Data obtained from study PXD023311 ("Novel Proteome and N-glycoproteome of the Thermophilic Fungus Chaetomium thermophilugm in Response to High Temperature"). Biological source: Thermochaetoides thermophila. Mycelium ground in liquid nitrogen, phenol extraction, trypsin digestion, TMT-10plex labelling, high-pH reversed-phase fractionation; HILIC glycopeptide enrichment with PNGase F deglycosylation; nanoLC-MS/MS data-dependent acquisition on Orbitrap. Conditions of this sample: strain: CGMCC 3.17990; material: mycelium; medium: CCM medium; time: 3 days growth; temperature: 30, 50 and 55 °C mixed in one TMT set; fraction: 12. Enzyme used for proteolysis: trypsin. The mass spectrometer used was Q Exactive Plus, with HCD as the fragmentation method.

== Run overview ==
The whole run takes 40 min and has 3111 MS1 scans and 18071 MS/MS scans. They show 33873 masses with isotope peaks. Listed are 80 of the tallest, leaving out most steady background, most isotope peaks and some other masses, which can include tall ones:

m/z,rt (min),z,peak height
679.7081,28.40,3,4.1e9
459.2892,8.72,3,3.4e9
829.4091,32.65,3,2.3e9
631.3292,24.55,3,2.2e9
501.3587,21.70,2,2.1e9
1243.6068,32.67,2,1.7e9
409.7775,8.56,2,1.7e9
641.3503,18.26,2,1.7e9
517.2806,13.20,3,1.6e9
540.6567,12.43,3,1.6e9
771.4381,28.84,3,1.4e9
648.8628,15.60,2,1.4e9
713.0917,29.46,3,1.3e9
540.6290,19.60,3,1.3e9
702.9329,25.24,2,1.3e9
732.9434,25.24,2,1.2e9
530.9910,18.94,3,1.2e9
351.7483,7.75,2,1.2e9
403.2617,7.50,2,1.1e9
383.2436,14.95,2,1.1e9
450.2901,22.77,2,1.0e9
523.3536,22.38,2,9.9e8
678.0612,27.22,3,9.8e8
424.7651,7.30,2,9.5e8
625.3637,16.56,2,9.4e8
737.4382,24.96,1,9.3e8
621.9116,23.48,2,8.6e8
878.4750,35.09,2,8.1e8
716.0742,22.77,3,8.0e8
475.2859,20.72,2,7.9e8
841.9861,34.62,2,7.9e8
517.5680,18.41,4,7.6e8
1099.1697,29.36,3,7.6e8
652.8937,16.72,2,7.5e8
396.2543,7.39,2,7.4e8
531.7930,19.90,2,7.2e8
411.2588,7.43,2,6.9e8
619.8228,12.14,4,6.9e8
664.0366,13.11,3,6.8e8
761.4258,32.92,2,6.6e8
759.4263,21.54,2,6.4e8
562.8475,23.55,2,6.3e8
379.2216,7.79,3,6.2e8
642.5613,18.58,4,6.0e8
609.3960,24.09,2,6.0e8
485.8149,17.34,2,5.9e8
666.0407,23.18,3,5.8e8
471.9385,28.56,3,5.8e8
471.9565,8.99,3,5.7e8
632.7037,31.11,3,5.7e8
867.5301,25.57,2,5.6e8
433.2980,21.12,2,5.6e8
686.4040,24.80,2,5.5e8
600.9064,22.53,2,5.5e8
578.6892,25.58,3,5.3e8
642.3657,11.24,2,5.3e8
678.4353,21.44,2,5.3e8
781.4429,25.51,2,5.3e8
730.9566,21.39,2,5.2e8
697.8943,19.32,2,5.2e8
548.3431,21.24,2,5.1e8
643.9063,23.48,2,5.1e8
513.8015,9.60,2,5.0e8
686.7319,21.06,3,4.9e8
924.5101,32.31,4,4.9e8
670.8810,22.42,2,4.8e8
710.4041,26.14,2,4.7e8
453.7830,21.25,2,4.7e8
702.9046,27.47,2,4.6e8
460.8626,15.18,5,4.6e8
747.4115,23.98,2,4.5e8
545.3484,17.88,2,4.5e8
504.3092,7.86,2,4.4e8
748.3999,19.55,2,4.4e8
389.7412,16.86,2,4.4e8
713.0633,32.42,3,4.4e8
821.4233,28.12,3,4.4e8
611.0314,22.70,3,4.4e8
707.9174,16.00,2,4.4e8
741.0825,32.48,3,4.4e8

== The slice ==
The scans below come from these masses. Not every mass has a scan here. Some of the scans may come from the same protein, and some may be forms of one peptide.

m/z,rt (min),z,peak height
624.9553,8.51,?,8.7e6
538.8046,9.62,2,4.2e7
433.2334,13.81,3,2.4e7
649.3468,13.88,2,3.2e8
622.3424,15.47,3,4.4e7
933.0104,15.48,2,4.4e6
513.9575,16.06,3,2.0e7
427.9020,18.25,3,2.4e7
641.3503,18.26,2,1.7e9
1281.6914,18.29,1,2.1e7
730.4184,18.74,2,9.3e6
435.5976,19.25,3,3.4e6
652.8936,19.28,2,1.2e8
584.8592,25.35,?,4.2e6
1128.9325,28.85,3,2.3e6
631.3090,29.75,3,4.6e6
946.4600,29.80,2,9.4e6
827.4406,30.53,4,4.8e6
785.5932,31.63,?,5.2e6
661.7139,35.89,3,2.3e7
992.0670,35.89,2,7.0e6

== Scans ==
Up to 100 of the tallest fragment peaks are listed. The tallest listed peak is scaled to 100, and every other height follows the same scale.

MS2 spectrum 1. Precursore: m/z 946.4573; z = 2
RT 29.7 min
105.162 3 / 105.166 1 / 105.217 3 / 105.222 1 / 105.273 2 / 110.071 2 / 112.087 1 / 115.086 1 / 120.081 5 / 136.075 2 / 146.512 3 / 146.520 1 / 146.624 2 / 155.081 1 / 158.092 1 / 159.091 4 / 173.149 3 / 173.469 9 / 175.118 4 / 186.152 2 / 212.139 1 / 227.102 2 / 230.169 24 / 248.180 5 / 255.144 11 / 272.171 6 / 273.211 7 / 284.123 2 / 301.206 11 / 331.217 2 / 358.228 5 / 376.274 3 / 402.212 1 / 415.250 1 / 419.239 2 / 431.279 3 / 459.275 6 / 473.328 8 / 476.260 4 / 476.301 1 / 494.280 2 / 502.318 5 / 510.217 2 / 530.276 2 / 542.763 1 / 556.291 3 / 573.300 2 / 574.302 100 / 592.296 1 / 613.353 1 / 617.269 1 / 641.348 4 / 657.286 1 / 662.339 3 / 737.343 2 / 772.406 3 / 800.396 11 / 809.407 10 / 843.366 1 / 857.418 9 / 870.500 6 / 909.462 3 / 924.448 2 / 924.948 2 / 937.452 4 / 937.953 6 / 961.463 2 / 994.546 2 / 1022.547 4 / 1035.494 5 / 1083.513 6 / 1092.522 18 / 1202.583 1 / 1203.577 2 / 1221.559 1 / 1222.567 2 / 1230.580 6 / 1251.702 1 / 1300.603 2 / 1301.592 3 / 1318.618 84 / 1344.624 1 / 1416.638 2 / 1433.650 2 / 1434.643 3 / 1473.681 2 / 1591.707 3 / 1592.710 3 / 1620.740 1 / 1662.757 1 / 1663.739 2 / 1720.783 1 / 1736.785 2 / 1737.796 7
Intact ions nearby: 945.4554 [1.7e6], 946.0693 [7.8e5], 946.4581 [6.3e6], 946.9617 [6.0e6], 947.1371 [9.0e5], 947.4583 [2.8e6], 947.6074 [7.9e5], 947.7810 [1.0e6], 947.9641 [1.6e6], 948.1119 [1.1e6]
Peak assignments:
112.087,Imm-R-NH3
120.081,Imm-F
155.081,GP internal
158.092,y(1)-NH3
159.091,Imm-W
175.118,y(1)
227.102,PE internal
230.169,intact tag
255.144,y(2)-NH3
272.171,y(2)
273.211,a(1)
284.123,PEG internal
301.206,b(1)
358.228,b(2)
402.212,y(3)-NH3
419.239,y(3)
431.279,a(3)
459.275,b(3)
476.260,y(4)
510.217,PEGPE internal
556.291,b(4)-H2O
574.302,b(4)
617.269,PEFWG internal
657.286,PEGPEF internal
662.339,y(5)
772.406,a(6)
800.396,b(6)
809.407,y(6)
857.418,b(7)
937.452,p-H2O²⁺
937.953,p-NH3²⁺
1035.494,y(8)
1083.513,b(9)
1092.522,y(9)
1202.583,a(10)
1221.559,y(10)
1222.567,y(10) isotope
1230.580,b(10)
1300.603,y(11)-H2O
1301.592,y(11)-NH3
1318.618,y(11)
1433.650,y(12)
1473.681,b(12)
1591.707,y(14)
1592.710,y(14) isotope
1620.740,b(13)
ID: (+229.16)-AGTDPEGPEFWGFPR (confident, 99%)
Protein: DUF2264 domain-containing protein (CTHT_0028140, G0S7H3, Chaetomium thermophilum)

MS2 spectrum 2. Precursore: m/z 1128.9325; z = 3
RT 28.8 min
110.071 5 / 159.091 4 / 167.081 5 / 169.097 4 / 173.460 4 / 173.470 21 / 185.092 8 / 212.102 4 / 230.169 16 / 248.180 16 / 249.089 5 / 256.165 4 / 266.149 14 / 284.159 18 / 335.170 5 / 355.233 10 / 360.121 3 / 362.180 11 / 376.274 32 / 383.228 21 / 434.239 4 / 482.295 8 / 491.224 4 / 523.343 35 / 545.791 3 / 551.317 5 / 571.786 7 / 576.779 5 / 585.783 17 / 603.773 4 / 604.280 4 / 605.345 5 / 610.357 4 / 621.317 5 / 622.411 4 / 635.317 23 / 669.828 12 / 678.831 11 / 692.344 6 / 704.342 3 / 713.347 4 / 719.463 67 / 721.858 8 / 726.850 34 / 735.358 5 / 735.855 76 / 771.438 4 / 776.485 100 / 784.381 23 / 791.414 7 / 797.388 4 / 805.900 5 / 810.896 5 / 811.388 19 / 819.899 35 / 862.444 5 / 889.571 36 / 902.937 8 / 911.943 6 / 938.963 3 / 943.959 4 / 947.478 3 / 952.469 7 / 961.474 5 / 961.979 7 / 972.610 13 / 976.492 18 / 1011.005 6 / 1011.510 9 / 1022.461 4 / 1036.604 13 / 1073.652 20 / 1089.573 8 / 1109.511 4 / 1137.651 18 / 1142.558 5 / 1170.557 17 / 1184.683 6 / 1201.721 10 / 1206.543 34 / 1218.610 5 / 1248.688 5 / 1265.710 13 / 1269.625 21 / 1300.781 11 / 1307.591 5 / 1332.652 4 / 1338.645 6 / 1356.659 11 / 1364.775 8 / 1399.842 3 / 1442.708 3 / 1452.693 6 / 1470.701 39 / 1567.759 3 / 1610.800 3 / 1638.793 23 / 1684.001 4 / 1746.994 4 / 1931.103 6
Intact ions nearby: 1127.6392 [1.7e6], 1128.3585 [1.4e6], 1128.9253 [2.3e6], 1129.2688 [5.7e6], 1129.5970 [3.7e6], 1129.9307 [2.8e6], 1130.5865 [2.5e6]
Peak assignments:
110.071,Imm-H
167.081,PS-H2O internal
169.097,PA internal
185.092,PS internal
212.102,NP internal
230.169,intact tag
249.089,TM(+15.99) internal
266.149,PAP internal
284.159,PSV internal
376.274,y(1)
383.228,PSVV internal
482.295,PSVVV internal
523.343,y(2)
551.317,PAPSVV internal
576.779,b(8)-H2O²⁺
585.783,b(8)²⁺
610.357,PSVVVQ internal
622.411,y(3)
635.317,b(9)²⁺
669.828,b(10)-H2O²⁺
678.831,b(10)²⁺
719.463,y(4)
726.850,b(11)-H2O²⁺
735.855,b(11)²⁺
776.485,y(5)
784.381,b(12)²⁺
810.896,b(13)-H2O²⁺
811.388,b(13)-NH3²⁺
819.899,b(13)²⁺
889.571,y(6)
902.937,b(15)-H2O²⁺
911.943,b(15)²⁺
952.469,b(16)-H2O²⁺
961.474,b(16)²⁺
961.979,b(16)²⁺ isotope
972.610,y(7)-CH4SO
1011.005,b(17)²⁺
1011.510,b(17)²⁺ isotope
1036.604,y(7)
1073.652,y(8)-CH4SO
1137.651,y(8)
1142.558,a(8)
1170.557,b(8)
1248.688,y(9)-NH3
1265.710,y(9)
1269.625,b(9)
1300.781,y(10)-CH4SO
1338.645,b(10)-H2O
1356.659,b(10)
1364.775,y(10)
1399.842,y(11)-CH4SO
1442.708,a(11)
1452.693,b(11)-H2O
1470.701,b(11)
1567.759,b(12)
1610.800,a(13)
1638.793,b(13)
1746.994,y(14)
ID: (+229.16)-Q(-17.03)LHEESSFVSNPAPSVVVQTM(+15.99)LGPVFK(+229.16) (leaning, 65%)
Protein: Putative woronin body protein (CTHT_0014000, G0S1L2, Chaetomium thermophilum), if the peptide is right

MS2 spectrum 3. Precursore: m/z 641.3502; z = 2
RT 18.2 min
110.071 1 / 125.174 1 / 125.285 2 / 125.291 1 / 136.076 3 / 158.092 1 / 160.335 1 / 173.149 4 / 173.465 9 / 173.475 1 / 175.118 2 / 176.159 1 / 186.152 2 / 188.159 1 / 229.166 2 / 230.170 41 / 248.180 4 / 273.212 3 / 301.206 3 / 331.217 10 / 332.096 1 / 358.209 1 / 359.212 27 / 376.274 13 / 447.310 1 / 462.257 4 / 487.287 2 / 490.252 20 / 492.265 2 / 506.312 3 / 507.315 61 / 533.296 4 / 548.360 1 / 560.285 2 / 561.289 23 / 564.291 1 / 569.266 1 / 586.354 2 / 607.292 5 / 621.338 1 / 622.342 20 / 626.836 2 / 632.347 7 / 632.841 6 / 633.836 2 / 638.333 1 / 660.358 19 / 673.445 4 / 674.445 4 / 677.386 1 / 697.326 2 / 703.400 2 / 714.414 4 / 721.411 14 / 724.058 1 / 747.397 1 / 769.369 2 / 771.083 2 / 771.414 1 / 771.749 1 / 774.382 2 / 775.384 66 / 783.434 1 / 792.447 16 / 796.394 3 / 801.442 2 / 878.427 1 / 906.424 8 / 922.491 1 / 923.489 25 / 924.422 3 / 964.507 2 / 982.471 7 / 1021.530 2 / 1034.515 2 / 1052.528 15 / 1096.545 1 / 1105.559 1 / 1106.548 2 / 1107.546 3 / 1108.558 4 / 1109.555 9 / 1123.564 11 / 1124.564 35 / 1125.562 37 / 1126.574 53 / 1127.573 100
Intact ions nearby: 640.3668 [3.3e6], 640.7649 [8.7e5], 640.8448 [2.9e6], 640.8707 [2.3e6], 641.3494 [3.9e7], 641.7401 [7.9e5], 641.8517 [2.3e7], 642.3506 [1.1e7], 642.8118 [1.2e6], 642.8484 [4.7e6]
Peak assignments:
230.170,intact tag
331.217,a(1)
359.212,b(1)
376.274,y(1)
490.252,b(2)
507.315,y(2)
533.296,a(3)
561.289,b(3)
622.342,y(3)
632.347,p-H2O²⁺
632.841,p-NH3²⁺
660.358,b(4)
703.400,y(4)-H2O
721.411,y(4)
775.384,b(5)
792.447,y(5)
878.427,a(6)
906.424,b(6)
923.489,y(6)
ID: (+229.16)-EMAVDMK(+229.16) (confident, 99%)
Protein: Putative woronin body protein (CTHT_0014000, G0S1L2, Chaetomium thermophilum)

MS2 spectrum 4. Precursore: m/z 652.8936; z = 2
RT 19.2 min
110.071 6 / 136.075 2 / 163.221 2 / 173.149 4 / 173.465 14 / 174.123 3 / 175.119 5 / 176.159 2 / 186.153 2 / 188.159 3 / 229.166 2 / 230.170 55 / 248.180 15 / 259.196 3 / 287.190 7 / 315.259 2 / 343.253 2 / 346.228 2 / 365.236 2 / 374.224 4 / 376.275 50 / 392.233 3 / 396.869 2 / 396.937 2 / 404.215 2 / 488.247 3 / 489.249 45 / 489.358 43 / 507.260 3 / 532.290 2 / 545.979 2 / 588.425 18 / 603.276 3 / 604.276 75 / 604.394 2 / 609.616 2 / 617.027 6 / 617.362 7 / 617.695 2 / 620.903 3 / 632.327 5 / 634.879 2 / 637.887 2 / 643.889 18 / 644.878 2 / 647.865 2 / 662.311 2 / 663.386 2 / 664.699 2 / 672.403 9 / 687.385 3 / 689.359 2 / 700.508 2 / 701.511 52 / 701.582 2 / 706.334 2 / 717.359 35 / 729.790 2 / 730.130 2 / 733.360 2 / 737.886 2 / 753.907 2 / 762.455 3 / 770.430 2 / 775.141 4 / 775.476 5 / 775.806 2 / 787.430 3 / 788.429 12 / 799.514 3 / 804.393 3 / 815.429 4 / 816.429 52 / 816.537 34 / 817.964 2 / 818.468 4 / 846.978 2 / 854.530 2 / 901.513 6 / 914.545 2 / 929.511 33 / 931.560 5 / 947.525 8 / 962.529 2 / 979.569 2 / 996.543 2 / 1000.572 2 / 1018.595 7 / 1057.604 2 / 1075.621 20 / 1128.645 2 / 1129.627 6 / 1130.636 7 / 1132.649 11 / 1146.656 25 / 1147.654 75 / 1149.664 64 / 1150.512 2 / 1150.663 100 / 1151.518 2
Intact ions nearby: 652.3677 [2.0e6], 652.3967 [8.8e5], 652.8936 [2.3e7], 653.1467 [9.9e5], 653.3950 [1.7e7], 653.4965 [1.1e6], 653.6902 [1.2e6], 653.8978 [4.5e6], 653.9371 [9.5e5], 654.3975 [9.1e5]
Peak assignments:
230.170,intact tag
259.196,a(1)
287.190,b(1)
346.228,a(2)
374.224,b(2)
376.275,y(1)
489.249,b(3)
489.358,y(2)
588.425,y(3)
604.276,b(4)
643.889,p-H2O²⁺
701.511,y(4)
717.359,b(5)
788.429,a(6)
799.514,y(5)-NH3
816.429,b(6)
816.537,y(5)
901.513,a(7)
914.545,y(6)-NH3
929.511,b(7)
931.560,y(6)
1018.595,y(7)
ID: (+229.16)-GSDDLVIK(+229.16) (confident, 99%)
Protein: Actin-related protein 2 (CTHT_0041870, G0SAD3, Chaetomium thermophilum)

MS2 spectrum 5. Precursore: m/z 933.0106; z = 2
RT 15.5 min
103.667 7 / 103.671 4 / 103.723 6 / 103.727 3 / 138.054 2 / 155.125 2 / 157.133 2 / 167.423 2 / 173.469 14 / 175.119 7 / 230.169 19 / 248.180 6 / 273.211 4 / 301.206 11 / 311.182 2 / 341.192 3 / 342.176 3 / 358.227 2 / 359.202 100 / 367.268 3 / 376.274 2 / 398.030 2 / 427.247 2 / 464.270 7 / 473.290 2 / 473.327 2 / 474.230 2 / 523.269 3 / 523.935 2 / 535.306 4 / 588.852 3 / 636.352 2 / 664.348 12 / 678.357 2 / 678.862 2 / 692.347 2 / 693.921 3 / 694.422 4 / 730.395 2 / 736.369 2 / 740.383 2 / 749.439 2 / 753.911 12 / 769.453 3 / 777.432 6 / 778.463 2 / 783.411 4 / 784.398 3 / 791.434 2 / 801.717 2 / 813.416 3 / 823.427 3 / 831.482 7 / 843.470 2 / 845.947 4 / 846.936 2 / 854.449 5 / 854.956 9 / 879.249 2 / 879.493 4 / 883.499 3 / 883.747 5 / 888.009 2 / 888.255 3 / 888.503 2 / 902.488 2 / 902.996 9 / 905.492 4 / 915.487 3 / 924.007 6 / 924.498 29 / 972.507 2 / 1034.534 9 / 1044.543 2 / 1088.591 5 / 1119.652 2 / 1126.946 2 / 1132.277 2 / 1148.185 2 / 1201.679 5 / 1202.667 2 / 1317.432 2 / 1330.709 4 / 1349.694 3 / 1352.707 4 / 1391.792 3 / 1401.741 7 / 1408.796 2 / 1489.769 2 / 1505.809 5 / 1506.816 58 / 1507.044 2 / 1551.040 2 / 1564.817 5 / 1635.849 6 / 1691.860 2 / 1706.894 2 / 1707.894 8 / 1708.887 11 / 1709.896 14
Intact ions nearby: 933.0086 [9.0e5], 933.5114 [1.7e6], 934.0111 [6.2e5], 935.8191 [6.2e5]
Peak assignments:
175.119,y(1)
230.169,intact tag
273.211,a(1)
301.206,b(1)
341.192,y(3)-H2O
342.176,y(3)-NH3
359.202,y(3)
464.270,b(2)
473.290,K(+229.16)D internal
474.230,y(4)
535.306,b(3)
636.352,a(4)
664.348,b(4)
730.395,QEK(+229.16)D internal
749.439,a(5)
753.911,b(9)²⁺
777.432,b(5)
831.482,y(5)
845.947,b(11)²⁺
905.492,b(6)
924.007,p-H2O²⁺
924.498,p-NH3²⁺
1034.534,b(7)
1088.591,y(7)
1201.679,y(8)
1330.709,y(9)
1391.792,b(8)
1401.741,y(10)
1506.816,b(9)
1564.817,y(11)
ID: (+229.16)-AYAELQEK(+229.16)DPSR (confident, 99%)
Protein: DJ-1/PfpI domain-containing protein (CTHT_0033250, G0S5K2, Chaetomium thermophilum)

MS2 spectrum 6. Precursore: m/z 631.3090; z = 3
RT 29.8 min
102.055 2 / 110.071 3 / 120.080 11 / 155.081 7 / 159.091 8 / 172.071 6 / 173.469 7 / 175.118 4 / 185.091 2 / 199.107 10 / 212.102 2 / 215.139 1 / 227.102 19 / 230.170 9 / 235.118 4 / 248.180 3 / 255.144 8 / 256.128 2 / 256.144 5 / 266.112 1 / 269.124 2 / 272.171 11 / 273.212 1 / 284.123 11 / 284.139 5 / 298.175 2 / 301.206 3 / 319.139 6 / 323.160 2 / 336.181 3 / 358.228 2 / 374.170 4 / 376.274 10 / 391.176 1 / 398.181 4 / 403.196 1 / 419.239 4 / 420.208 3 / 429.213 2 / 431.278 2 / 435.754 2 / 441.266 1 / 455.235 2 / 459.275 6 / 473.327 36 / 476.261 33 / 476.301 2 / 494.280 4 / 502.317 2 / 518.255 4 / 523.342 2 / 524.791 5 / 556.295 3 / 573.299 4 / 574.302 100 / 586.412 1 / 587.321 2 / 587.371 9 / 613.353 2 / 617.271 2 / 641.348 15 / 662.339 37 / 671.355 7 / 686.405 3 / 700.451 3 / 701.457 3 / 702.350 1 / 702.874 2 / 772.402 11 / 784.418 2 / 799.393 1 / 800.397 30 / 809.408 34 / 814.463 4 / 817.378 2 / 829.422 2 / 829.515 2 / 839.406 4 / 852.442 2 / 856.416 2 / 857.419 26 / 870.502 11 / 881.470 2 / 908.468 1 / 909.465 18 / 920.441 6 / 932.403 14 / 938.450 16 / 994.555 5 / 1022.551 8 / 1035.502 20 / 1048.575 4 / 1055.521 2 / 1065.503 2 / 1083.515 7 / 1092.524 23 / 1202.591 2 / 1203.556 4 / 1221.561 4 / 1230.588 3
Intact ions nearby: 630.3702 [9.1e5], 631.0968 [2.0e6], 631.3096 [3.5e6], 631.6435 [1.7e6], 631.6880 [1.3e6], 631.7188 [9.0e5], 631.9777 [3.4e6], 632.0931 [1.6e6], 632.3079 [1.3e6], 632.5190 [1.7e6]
Same neutral mass as scan 1, at another charge and at about the same time. Recurring here: that scan's y(2), y(3), y(4), y(5), y(6), y(8), y(9) and y(10).
Peak assignments:
102.055,Imm-E
120.080,Imm-F
155.081,GP internal
159.091,Imm-W
175.118,y(1)
199.107,PE-CO internal
227.102,PE internal
230.170,intact tag
255.144,y(2)-NH3
266.112,PEG-H2O internal
272.171,y(2)
273.212,a(1)
284.123,PEG internal
301.206,b(1)
323.160,y(5)-NH3²⁺
358.228,b(2)
374.170,PEF internal
391.176,FWG internal
419.239,y(3)
431.278,a(3)
441.266,b(3)-H2O
459.275,b(3)
476.261,y(4)
518.255,y(8)²⁺
556.295,b(4)-H2O
574.302,b(4)
617.271,PEFWG internal
662.339,y(5)
671.355,b(5)
772.402,a(6)
800.397,b(6)
809.408,y(6)
829.422,a(7)
839.406,b(7)-H2O
857.419,b(7)
920.441,y(7)-H2O
938.450,y(7)
1035.502,y(8)
1055.521,a(9)
1065.503,b(9)-H2O
1083.515,b(9)
1092.524,y(9)
1202.591,a(10)
1203.556,y(10)-H2O
1221.561,y(10)
1230.588,b(10)
ID: (+229.16)-AGTDPEGPEFWGFPR (confident, 99%)
Protein: DUF2264 domain-containing protein (CTHT_0028140, G0S7H3, Chaetomium thermophilum)

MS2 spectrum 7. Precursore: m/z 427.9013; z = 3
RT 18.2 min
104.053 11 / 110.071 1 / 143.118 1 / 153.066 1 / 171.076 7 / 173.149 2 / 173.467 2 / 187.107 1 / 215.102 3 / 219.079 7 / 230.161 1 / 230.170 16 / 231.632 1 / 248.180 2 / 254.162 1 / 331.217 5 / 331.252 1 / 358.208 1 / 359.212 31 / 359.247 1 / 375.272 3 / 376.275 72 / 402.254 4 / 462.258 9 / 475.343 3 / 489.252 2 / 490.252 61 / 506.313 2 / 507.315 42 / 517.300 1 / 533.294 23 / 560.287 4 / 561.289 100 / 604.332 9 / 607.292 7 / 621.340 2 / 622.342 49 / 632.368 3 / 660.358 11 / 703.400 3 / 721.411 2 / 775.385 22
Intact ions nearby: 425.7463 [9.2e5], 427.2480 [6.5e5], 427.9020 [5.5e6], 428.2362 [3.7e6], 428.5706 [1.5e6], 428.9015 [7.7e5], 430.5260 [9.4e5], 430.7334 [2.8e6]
The same neutral mass as scan 3, in a different charge state and at about the same time. Recurring here: scan 3's b(2), b(3), b(4), b(5), y(1), y(2), y(3) and y(4).
Peak assignments:
104.053,Imm-M
187.107,VD-CO internal
215.102,VD internal
230.170,intact tag
254.162,y(2)²⁺
331.217,a(1)
359.212,b(1)
359.247,y(1)-NH3
376.275,y(1)
462.258,a(2)
490.252,b(2)
507.315,y(2)
533.294,a(3)
561.289,b(3)
604.332,y(3)-H2O
622.342,y(3)
660.358,b(4)
703.400,y(4)-H2O
721.411,y(4)
775.385,b(5)
ID: (+229.16)-EMAVDMK(+229.16) (confident, 99%)
Protein: Putative woronin body protein (CTHT_0014000, G0S1L2, Chaetomium thermophilum)

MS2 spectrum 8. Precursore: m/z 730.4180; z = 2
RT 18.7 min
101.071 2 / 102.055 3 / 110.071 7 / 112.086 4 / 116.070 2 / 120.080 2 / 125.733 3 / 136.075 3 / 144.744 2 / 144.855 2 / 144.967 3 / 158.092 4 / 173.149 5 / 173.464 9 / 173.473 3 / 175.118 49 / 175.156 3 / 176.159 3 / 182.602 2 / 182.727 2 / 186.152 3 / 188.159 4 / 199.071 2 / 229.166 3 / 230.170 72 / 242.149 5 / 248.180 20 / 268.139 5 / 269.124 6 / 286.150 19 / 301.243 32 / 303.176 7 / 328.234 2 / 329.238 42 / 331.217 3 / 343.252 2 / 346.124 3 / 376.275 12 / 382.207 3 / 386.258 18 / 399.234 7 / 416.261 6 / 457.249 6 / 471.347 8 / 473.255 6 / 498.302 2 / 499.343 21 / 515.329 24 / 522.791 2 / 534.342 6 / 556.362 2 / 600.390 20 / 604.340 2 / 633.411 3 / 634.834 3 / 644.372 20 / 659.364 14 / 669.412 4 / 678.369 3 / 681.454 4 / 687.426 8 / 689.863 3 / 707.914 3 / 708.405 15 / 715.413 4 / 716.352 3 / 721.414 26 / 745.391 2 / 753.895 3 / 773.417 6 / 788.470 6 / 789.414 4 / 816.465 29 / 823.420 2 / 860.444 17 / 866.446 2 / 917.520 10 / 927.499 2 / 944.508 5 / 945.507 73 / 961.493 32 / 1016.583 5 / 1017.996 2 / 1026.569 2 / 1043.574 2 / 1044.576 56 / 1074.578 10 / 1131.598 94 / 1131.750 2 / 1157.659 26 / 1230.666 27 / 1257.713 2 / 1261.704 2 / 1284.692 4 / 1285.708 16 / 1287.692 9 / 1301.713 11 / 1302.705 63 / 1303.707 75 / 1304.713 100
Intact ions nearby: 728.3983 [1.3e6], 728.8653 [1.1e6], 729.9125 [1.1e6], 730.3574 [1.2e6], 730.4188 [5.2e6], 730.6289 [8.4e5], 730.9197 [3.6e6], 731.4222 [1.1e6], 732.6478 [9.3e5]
Peak assignments:
101.071,Imm-Q
102.055,Imm-E
112.086,Imm-R-NH3
158.092,y(1)-NH3
175.118,y(1)
230.170,intact tag
242.149,IQ internal
286.150,y(2)-NH3
301.243,a(1)
303.176,y(2)
329.238,b(1)
346.124,SEE internal
386.258,b(2)
399.234,y(3)-NH3
416.261,y(3)
471.347,a(3)
498.302,y(4)-NH3
499.343,b(3)
515.329,y(4)
600.390,b(4)
644.372,y(5)
669.412,b(5)-H2O
687.426,b(5)
721.414,p-H2O²⁺
773.417,y(6)
788.470,a(6)
816.465,b(6)
860.444,y(7)
927.499,b(7)-H2O
945.507,b(7)
961.493,y(8)
1016.583,a(8)
1026.569,b(8)-H2O
1044.576,b(8)
1074.578,y(9)
1131.598,y(10)
1157.659,b(9)
1285.708,b(10)
ID: (+229.16)-VGLTSEEVIQR (confident, 99%)
Protein: Plasma membrane ATPase (CTHT_0008510, G0S027, Chaetomium thermophilum)

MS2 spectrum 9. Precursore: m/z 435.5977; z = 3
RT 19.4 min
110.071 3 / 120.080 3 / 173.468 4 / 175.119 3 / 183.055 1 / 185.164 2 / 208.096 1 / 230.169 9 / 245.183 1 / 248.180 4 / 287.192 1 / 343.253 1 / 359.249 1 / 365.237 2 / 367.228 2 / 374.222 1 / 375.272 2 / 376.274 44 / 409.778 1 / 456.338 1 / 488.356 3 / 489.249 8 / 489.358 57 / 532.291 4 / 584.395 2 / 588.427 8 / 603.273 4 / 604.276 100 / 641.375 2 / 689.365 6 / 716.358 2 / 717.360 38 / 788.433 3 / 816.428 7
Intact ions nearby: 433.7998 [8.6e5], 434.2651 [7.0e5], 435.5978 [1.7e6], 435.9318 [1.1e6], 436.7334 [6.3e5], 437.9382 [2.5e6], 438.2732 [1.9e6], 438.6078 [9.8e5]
Same neutral mass as scan 4, in a different charge state and at about the same time. The peaks in common include that scan's b(2), b(3), b(4), b(5), b(6), y(1), y(2) and y(3).
Peak assignments:
230.169,intact tag
245.183,y(2)²⁺
287.192,b(1)
359.249,y(1)-NH3
374.222,b(2)
376.274,y(1)
489.249,b(3)
489.358,y(2)
588.427,y(3)
604.276,b(4)
689.365,a(5)
717.360,b(5)
788.433,a(6)
816.428,b(6)
ID: (+229.16)-GSDDLVIK(+229.16) (confident, 99%)
Protein: Actin-related protein 2 (CTHT_0041870, G0SAD3, Chaetomium thermophilum)

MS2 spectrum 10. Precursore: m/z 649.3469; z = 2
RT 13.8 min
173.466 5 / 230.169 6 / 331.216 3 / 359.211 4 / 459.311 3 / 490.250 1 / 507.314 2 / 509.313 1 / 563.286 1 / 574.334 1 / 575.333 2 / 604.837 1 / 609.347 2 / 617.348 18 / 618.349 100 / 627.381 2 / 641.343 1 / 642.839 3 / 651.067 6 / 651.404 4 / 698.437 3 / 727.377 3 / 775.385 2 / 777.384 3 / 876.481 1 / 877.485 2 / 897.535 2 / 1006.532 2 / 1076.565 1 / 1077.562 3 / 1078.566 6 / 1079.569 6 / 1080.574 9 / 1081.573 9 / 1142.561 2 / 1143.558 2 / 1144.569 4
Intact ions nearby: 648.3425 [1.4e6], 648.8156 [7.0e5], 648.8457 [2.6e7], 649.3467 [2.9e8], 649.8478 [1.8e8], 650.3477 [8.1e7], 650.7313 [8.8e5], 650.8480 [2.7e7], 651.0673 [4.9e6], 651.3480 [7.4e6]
Against scan 3, this peptide measures about 15.99 Da heavier. The peaks in common include that scan's b(1), b(2) and b(5).
Peak assignments:
230.169,intact tag
331.216,a(1)
359.211,b(1)
459.311,y(2)-CH4SO
490.250,b(2)
617.348,p-CH4SO²⁺
775.385,b(5)
ID: (+229.16)-EMAVDM(+15.99)K(+229.16) (fairly confident, 85%)
Protein: Putative woronin body protein (CTHT_0014000, G0S1L2, Chaetomium thermophilum)

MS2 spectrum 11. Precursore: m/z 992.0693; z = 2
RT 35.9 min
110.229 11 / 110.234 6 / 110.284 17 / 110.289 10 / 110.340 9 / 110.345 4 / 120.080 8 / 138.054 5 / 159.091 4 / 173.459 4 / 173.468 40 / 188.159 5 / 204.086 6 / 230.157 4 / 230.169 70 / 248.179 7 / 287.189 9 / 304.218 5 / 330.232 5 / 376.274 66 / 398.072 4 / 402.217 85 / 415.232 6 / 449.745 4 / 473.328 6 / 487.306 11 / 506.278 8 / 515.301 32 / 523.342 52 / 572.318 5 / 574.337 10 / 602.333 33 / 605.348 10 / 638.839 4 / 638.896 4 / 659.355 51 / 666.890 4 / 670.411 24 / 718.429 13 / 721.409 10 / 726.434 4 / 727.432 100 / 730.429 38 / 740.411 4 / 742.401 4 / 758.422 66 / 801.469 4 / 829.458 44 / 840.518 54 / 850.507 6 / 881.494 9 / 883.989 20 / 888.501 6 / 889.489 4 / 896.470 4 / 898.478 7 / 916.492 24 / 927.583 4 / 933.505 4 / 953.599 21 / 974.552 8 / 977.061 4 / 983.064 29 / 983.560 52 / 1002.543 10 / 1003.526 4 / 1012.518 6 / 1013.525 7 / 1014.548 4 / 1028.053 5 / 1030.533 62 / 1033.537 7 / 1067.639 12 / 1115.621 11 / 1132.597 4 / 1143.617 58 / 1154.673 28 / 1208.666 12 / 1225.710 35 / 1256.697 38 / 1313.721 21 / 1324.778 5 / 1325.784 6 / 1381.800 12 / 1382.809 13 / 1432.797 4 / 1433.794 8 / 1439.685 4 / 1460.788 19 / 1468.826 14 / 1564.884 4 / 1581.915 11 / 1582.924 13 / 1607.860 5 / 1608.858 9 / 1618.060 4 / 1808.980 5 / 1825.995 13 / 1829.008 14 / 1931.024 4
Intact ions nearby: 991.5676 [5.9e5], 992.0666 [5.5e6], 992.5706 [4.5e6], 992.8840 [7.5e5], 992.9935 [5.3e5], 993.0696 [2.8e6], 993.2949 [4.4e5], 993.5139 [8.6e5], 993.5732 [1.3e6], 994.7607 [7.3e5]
Peak assignments:
120.080,Imm-F
230.169,intact tag
287.189,b(1)
376.274,y(1)
402.217,b(2)
487.306,a(3)
515.301,b(3)
523.342,y(2)
574.337,a(4)
602.333,b(4)
659.355,b(5)
670.411,y(3)
727.432,y(4)
730.429,a(6)
740.411,b(6)-H2O
758.422,b(6)
801.469,a(7)
829.458,b(7)
840.518,y(5)
888.501,a(8)
898.478,b(8)-H2O
916.492,b(8)
953.599,y(6)
983.064,p-H2O²⁺
983.560,p-NH3²⁺
1002.543,a(9)
1012.518,b(9)-H2O
1013.525,b(9)-H2O isotope
1030.533,b(9)
1067.639,y(7)
1115.621,a(10)
1143.617,b(10)
1154.673,y(8)
1225.710,y(9)
1256.697,b(11)
1313.721,b(12)
1324.778,y(10)
1325.784,y(10) isotope
1381.800,y(11)
1382.809,y(11) isotope
1432.797,a(13)
1460.788,b(13)
1468.826,y(12)
1564.884,y(13)-NH3
1581.915,y(13)
1582.924,y(13) isotope
1607.860,b(14)
1608.858,b(14) isotope
ID: (+229.16)-GDLSGVASNIIGFFK(+229.16) (confident, 99%)
Protein: Peptidase C14 caspase domain-containing protein (CTHT_0048660, G0SB27, Chaetomium thermophilum)

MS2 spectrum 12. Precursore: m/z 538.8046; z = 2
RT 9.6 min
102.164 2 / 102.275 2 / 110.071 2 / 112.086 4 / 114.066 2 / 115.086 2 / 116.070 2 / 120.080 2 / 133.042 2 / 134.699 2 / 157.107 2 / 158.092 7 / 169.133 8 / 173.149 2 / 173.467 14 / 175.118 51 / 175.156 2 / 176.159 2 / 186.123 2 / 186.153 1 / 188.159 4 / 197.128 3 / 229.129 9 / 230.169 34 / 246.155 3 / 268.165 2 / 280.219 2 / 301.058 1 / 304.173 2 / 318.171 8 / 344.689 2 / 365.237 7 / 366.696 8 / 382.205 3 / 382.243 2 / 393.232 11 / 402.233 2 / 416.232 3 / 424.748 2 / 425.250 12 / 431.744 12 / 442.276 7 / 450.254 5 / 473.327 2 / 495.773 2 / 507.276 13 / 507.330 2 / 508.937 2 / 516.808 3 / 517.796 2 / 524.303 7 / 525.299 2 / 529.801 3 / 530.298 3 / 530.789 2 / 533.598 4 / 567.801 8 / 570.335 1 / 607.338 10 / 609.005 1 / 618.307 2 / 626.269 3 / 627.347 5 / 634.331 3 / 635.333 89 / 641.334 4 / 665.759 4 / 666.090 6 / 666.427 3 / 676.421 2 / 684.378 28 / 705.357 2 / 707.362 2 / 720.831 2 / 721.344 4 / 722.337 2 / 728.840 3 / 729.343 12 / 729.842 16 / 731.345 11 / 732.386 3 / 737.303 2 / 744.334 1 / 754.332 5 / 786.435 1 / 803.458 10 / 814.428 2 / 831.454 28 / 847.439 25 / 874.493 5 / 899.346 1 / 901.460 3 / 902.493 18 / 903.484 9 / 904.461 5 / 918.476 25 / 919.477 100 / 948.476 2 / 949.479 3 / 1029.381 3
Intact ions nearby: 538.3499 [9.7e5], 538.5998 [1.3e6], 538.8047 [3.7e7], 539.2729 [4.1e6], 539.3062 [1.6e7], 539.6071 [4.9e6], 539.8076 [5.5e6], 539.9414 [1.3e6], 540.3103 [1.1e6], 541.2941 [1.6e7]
Peak assignments:
112.086,Imm-R-NH3
157.107,y(1)-H2O
158.092,y(1)-NH3
175.118,y(1)
229.129,y(2)-NH3
230.169,intact tag
246.155,y(2)
268.165,PVA internal
365.237,a(1)
382.205,GQPV internal
393.232,b(1)
425.250,y(4)-NH3
442.276,y(4)
450.254,b(2)
507.276,b(3)
529.801,p-H2O²⁺
530.298,p-H2O²⁺ isotope
570.335,y(5)
607.338,a(4)
618.307,b(4)-NH3
635.333,b(4)
684.378,y(7)
732.386,b(5)
803.458,a(6)
814.428,b(6)-NH3
831.454,b(6)
874.493,a(7)
902.493,b(7)
ID: (+229.16)-YGGQPVAR (confident, 99%)
Protein: Mitochondrial carrier protein (CTHT_0007260, G0RYM9, Chaetomium thermophilum)

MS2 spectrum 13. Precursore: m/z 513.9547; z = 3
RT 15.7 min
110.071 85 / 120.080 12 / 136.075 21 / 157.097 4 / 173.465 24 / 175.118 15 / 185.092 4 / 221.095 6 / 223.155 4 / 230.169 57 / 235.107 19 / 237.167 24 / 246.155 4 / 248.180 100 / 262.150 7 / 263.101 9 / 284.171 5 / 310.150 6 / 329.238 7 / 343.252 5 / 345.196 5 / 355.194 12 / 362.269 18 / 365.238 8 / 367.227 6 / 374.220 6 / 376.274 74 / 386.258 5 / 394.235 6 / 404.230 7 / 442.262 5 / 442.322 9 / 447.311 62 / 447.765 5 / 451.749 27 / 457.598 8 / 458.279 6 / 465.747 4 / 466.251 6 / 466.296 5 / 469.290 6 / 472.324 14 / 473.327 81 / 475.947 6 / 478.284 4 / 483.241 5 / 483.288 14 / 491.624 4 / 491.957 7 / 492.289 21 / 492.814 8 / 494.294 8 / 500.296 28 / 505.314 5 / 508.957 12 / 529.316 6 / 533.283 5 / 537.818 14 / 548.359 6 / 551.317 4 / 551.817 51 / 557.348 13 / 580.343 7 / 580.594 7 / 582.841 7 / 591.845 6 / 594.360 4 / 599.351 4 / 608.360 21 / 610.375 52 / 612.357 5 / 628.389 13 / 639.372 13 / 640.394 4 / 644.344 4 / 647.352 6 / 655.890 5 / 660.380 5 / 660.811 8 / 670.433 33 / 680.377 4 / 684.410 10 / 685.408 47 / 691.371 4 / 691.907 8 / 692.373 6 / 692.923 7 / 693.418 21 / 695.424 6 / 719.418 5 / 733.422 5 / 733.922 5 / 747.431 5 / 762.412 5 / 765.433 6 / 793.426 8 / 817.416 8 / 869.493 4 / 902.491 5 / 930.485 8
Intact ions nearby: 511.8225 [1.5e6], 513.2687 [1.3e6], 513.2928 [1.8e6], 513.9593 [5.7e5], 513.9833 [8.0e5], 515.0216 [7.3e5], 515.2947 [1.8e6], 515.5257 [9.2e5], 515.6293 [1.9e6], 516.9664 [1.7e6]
Peak assignments:
110.071,Imm-H
120.080,Imm-F
136.075,Imm-Y
230.169,intact tag
345.196,b(1)
374.220,y(4)²⁺
376.274,y(1)
447.311,y(2)
465.747,b(6)²⁺
610.375,y(3)
692.373,b(4)
747.431,y(4)
765.433,a(5)
793.426,b(5)
902.491,a(6)
930.485,b(6)
ID: (+229.16)-DFLSTHYAK(+229.16) (tentative, 55%)
Protein: Mitochondrial carrier protein (CTHT_0007260, G0RYM9, Chaetomium thermophilum), if the peptide is right

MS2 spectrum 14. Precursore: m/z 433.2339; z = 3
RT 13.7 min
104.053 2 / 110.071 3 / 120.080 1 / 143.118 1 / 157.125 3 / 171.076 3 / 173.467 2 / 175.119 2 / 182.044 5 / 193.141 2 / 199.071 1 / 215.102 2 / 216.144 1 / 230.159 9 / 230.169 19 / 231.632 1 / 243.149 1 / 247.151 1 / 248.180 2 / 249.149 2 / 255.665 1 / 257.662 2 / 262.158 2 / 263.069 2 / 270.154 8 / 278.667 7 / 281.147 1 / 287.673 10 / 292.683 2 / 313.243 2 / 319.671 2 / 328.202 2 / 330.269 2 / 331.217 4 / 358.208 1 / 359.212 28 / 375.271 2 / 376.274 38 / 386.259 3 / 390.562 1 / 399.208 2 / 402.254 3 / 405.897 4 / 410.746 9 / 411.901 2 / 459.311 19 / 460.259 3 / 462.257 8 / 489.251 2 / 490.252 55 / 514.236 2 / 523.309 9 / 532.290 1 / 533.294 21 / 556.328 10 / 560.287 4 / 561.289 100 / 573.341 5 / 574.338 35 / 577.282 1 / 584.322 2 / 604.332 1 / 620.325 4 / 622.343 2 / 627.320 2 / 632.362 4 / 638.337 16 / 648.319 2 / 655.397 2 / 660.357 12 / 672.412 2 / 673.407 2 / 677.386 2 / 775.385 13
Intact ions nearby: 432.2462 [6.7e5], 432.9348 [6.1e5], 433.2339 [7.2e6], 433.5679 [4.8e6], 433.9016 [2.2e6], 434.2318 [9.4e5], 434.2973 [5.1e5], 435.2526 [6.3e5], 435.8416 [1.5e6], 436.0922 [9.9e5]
Same neutral mass as scan 10, in a different charge state and at about the same time. Shared peaks include scan 10's b(1), b(2) and b(5).
Peak assignments:
104.053,Imm-M
215.102,VD internal
230.159,y(2)-CH4SO²⁺
230.169,intact tag
262.158,y(2)²⁺
263.069,DM(+15.99) internal
270.154,y(5)³⁺
287.673,y(3)-CH4SO²⁺
319.671,y(3)²⁺
331.217,a(1)
359.212,b(1)
376.274,y(1)
411.901,p-CH4SO³⁺
459.311,y(2)-CH4SO
462.257,a(2)
490.252,b(2)
523.309,y(2)
533.294,a(3)
561.289,b(3)
574.338,y(3)-CH4SO
620.325,y(3)-H2O
632.362,a(4)
638.337,y(3)
660.357,b(4)
673.407,y(4)-CH4SO
775.385,b(5)
ID: (+229.16)-EMAVDM(+15.99)K(+229.16) (confident, 99%)
Protein: Putative woronin body protein (CTHT_0014000, G0S1L2, Chaetomium thermophilum)

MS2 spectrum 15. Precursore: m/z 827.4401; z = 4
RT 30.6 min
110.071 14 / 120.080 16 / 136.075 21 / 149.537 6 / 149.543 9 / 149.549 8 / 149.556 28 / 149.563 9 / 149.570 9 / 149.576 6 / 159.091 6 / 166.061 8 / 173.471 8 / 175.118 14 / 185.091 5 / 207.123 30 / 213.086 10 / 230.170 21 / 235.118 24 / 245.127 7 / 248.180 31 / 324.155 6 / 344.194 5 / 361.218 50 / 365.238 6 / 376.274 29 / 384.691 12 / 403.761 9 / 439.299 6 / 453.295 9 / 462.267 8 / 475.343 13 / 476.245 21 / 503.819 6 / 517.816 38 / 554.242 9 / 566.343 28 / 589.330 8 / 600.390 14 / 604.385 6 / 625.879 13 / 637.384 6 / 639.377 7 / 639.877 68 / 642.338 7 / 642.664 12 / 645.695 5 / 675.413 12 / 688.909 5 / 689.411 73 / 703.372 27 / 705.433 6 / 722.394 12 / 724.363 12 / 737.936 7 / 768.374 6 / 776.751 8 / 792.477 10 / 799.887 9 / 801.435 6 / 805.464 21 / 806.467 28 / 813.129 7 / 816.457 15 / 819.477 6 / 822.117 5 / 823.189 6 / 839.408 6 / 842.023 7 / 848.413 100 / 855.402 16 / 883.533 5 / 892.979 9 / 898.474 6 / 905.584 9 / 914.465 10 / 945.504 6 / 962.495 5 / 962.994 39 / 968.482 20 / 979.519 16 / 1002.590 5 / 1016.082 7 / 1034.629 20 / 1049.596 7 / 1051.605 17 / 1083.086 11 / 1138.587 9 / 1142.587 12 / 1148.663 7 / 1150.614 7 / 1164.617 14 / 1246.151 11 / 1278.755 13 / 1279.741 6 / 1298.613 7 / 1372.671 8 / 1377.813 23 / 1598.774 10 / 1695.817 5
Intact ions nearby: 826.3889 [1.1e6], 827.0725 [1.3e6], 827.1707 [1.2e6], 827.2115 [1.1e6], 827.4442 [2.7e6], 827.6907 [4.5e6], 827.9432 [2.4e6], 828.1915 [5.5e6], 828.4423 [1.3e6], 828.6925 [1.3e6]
Peak assignments: -
ID: unidentified

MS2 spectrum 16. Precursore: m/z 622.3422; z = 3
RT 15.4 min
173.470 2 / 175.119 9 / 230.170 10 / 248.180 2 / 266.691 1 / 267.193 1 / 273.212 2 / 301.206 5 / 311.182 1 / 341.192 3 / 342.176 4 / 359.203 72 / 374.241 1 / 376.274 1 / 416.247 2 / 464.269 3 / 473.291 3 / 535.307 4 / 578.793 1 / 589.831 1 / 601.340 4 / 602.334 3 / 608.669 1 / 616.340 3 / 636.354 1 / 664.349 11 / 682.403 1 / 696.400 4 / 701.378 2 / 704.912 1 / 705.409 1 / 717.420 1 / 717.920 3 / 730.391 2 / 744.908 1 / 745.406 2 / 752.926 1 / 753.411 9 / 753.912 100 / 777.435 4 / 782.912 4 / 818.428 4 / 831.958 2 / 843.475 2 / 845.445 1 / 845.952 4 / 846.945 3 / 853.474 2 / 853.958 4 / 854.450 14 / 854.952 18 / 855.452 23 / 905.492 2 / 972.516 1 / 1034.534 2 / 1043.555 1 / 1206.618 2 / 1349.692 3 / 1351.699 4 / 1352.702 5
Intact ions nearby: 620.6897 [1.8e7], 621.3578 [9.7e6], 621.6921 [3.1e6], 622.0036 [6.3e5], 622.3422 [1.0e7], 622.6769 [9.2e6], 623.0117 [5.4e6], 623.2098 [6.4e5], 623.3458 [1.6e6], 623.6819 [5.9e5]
Same neutral mass as scan 5, at another charge and at about the same time. Recurring here: that scan's b(4), b(5), b(6), b(7), b(9)²⁺, b(11)²⁺, y(1) and y(3).
Peak assignments:
175.119,y(1)
230.170,intact tag
273.212,a(1)
301.206,b(1)
341.192,y(3)-H2O
342.176,y(3)-NH3
359.203,y(3)
416.247,y(5)²⁺
464.269,b(2)
473.291,K(+229.16)D internal
535.307,b(3)
601.340,y(8)²⁺
602.334,EK(+229.16)D internal
616.340,p-H2O³⁺
636.354,a(4)
664.349,b(4)
696.400,b(8)²⁺
701.378,y(10)²⁺
730.391,QEK(+229.16)D internal
744.908,b(9)-H2O²⁺
745.406,b(9)-NH3²⁺
753.912,b(9)²⁺
777.435,b(5)
782.912,y(11)²⁺
845.952,b(11)²⁺
905.492,b(6)
1034.534,b(7)
ID: (+229.16)-AYAELQEK(+229.16)DPSR (confident, 99%)
Protein: DJ-1/PfpI domain-containing protein (CTHT_0033250, G0S5K2, Chaetomium thermophilum)

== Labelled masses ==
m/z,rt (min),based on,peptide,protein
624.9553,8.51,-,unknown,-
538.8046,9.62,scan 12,(+229.16)-YGGQPVAR,Mitochondrial carrier protein (G0RYM9)
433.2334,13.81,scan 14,(+229.16)-EMAVDM(+15.99)K(+229.16),Putative woronin body protein (G0S1L2)
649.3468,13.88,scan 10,(+229.16)-EMAVDM(+15.99)K(+229.16),Putative woronin body protein (G0S1L2)
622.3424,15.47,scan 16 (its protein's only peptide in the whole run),(+229.16)-AYAELQEK(+229.16)DPSR,DJ-1/PfpI domain-containing protein (G0S5K2) (rests on one peptide)
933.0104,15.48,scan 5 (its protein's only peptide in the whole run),(+229.16)-AYAELQEK(+229.16)DPSR,DJ-1/PfpI domain-containing protein (G0S5K2) (rests on one peptide)
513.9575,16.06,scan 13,(+229.16)-DFLSTHYAK(+229.16) (uncertain),"Mitochondrial carrier protein (G0RYM9), if the peptide is right"
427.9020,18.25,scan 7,(+229.16)-EMAVDMK(+229.16),Putative woronin body protein (G0S1L2)
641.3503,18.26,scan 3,(+229.16)-EMAVDMK(+229.16),Putative woronin body protein (G0S1L2)
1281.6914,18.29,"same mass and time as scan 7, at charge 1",(+229.16)-EMAVDMK(+229.16),Putative woronin body protein (G0S1L2)
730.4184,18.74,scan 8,(+229.16)-VGLTSEEVIQR,Plasma membrane ATPase (G0S027)
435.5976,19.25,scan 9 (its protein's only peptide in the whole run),(+229.16)-GSDDLVIK(+229.16),Actin-related protein 2 (G0SAD3) (rests on one peptide)
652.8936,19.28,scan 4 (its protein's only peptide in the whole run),(+229.16)-GSDDLVIK(+229.16),Actin-related protein 2 (G0SAD3) (rests on one peptide)
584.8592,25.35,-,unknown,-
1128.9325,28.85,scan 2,(+229.16)-Q(-17.03)LHEESSFVSNPAPSVVVQTM(+15.99)LGPVFK(+229.16) (uncertain),"Putative woronin body protein (G0S1L2), if the peptide is right"
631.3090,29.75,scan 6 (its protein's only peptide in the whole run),(+229.16)-AGTDPEGPEFWGFPR,DUF2264 domain-containing protein (G0S7H3) (rests on one peptide)
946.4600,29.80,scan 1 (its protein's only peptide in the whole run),(+229.16)-AGTDPEGPEFWGFPR,DUF2264 domain-containing protein (G0S7H3) (rests on one peptide)
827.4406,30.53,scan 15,unknown,-
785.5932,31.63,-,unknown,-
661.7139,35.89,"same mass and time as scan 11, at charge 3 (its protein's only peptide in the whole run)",(+229.16)-GDLSGVASNIIGFFK(+229.16),Peptidase C14 caspase domain-containing protein (G0SB27) (rests on one peptide)
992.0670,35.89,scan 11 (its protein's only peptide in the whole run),(+229.16)-GDLSGVASNIIGFFK(+229.16),Peptidase C14 caspase domain-containing protein (G0SB27) (rests on one peptide)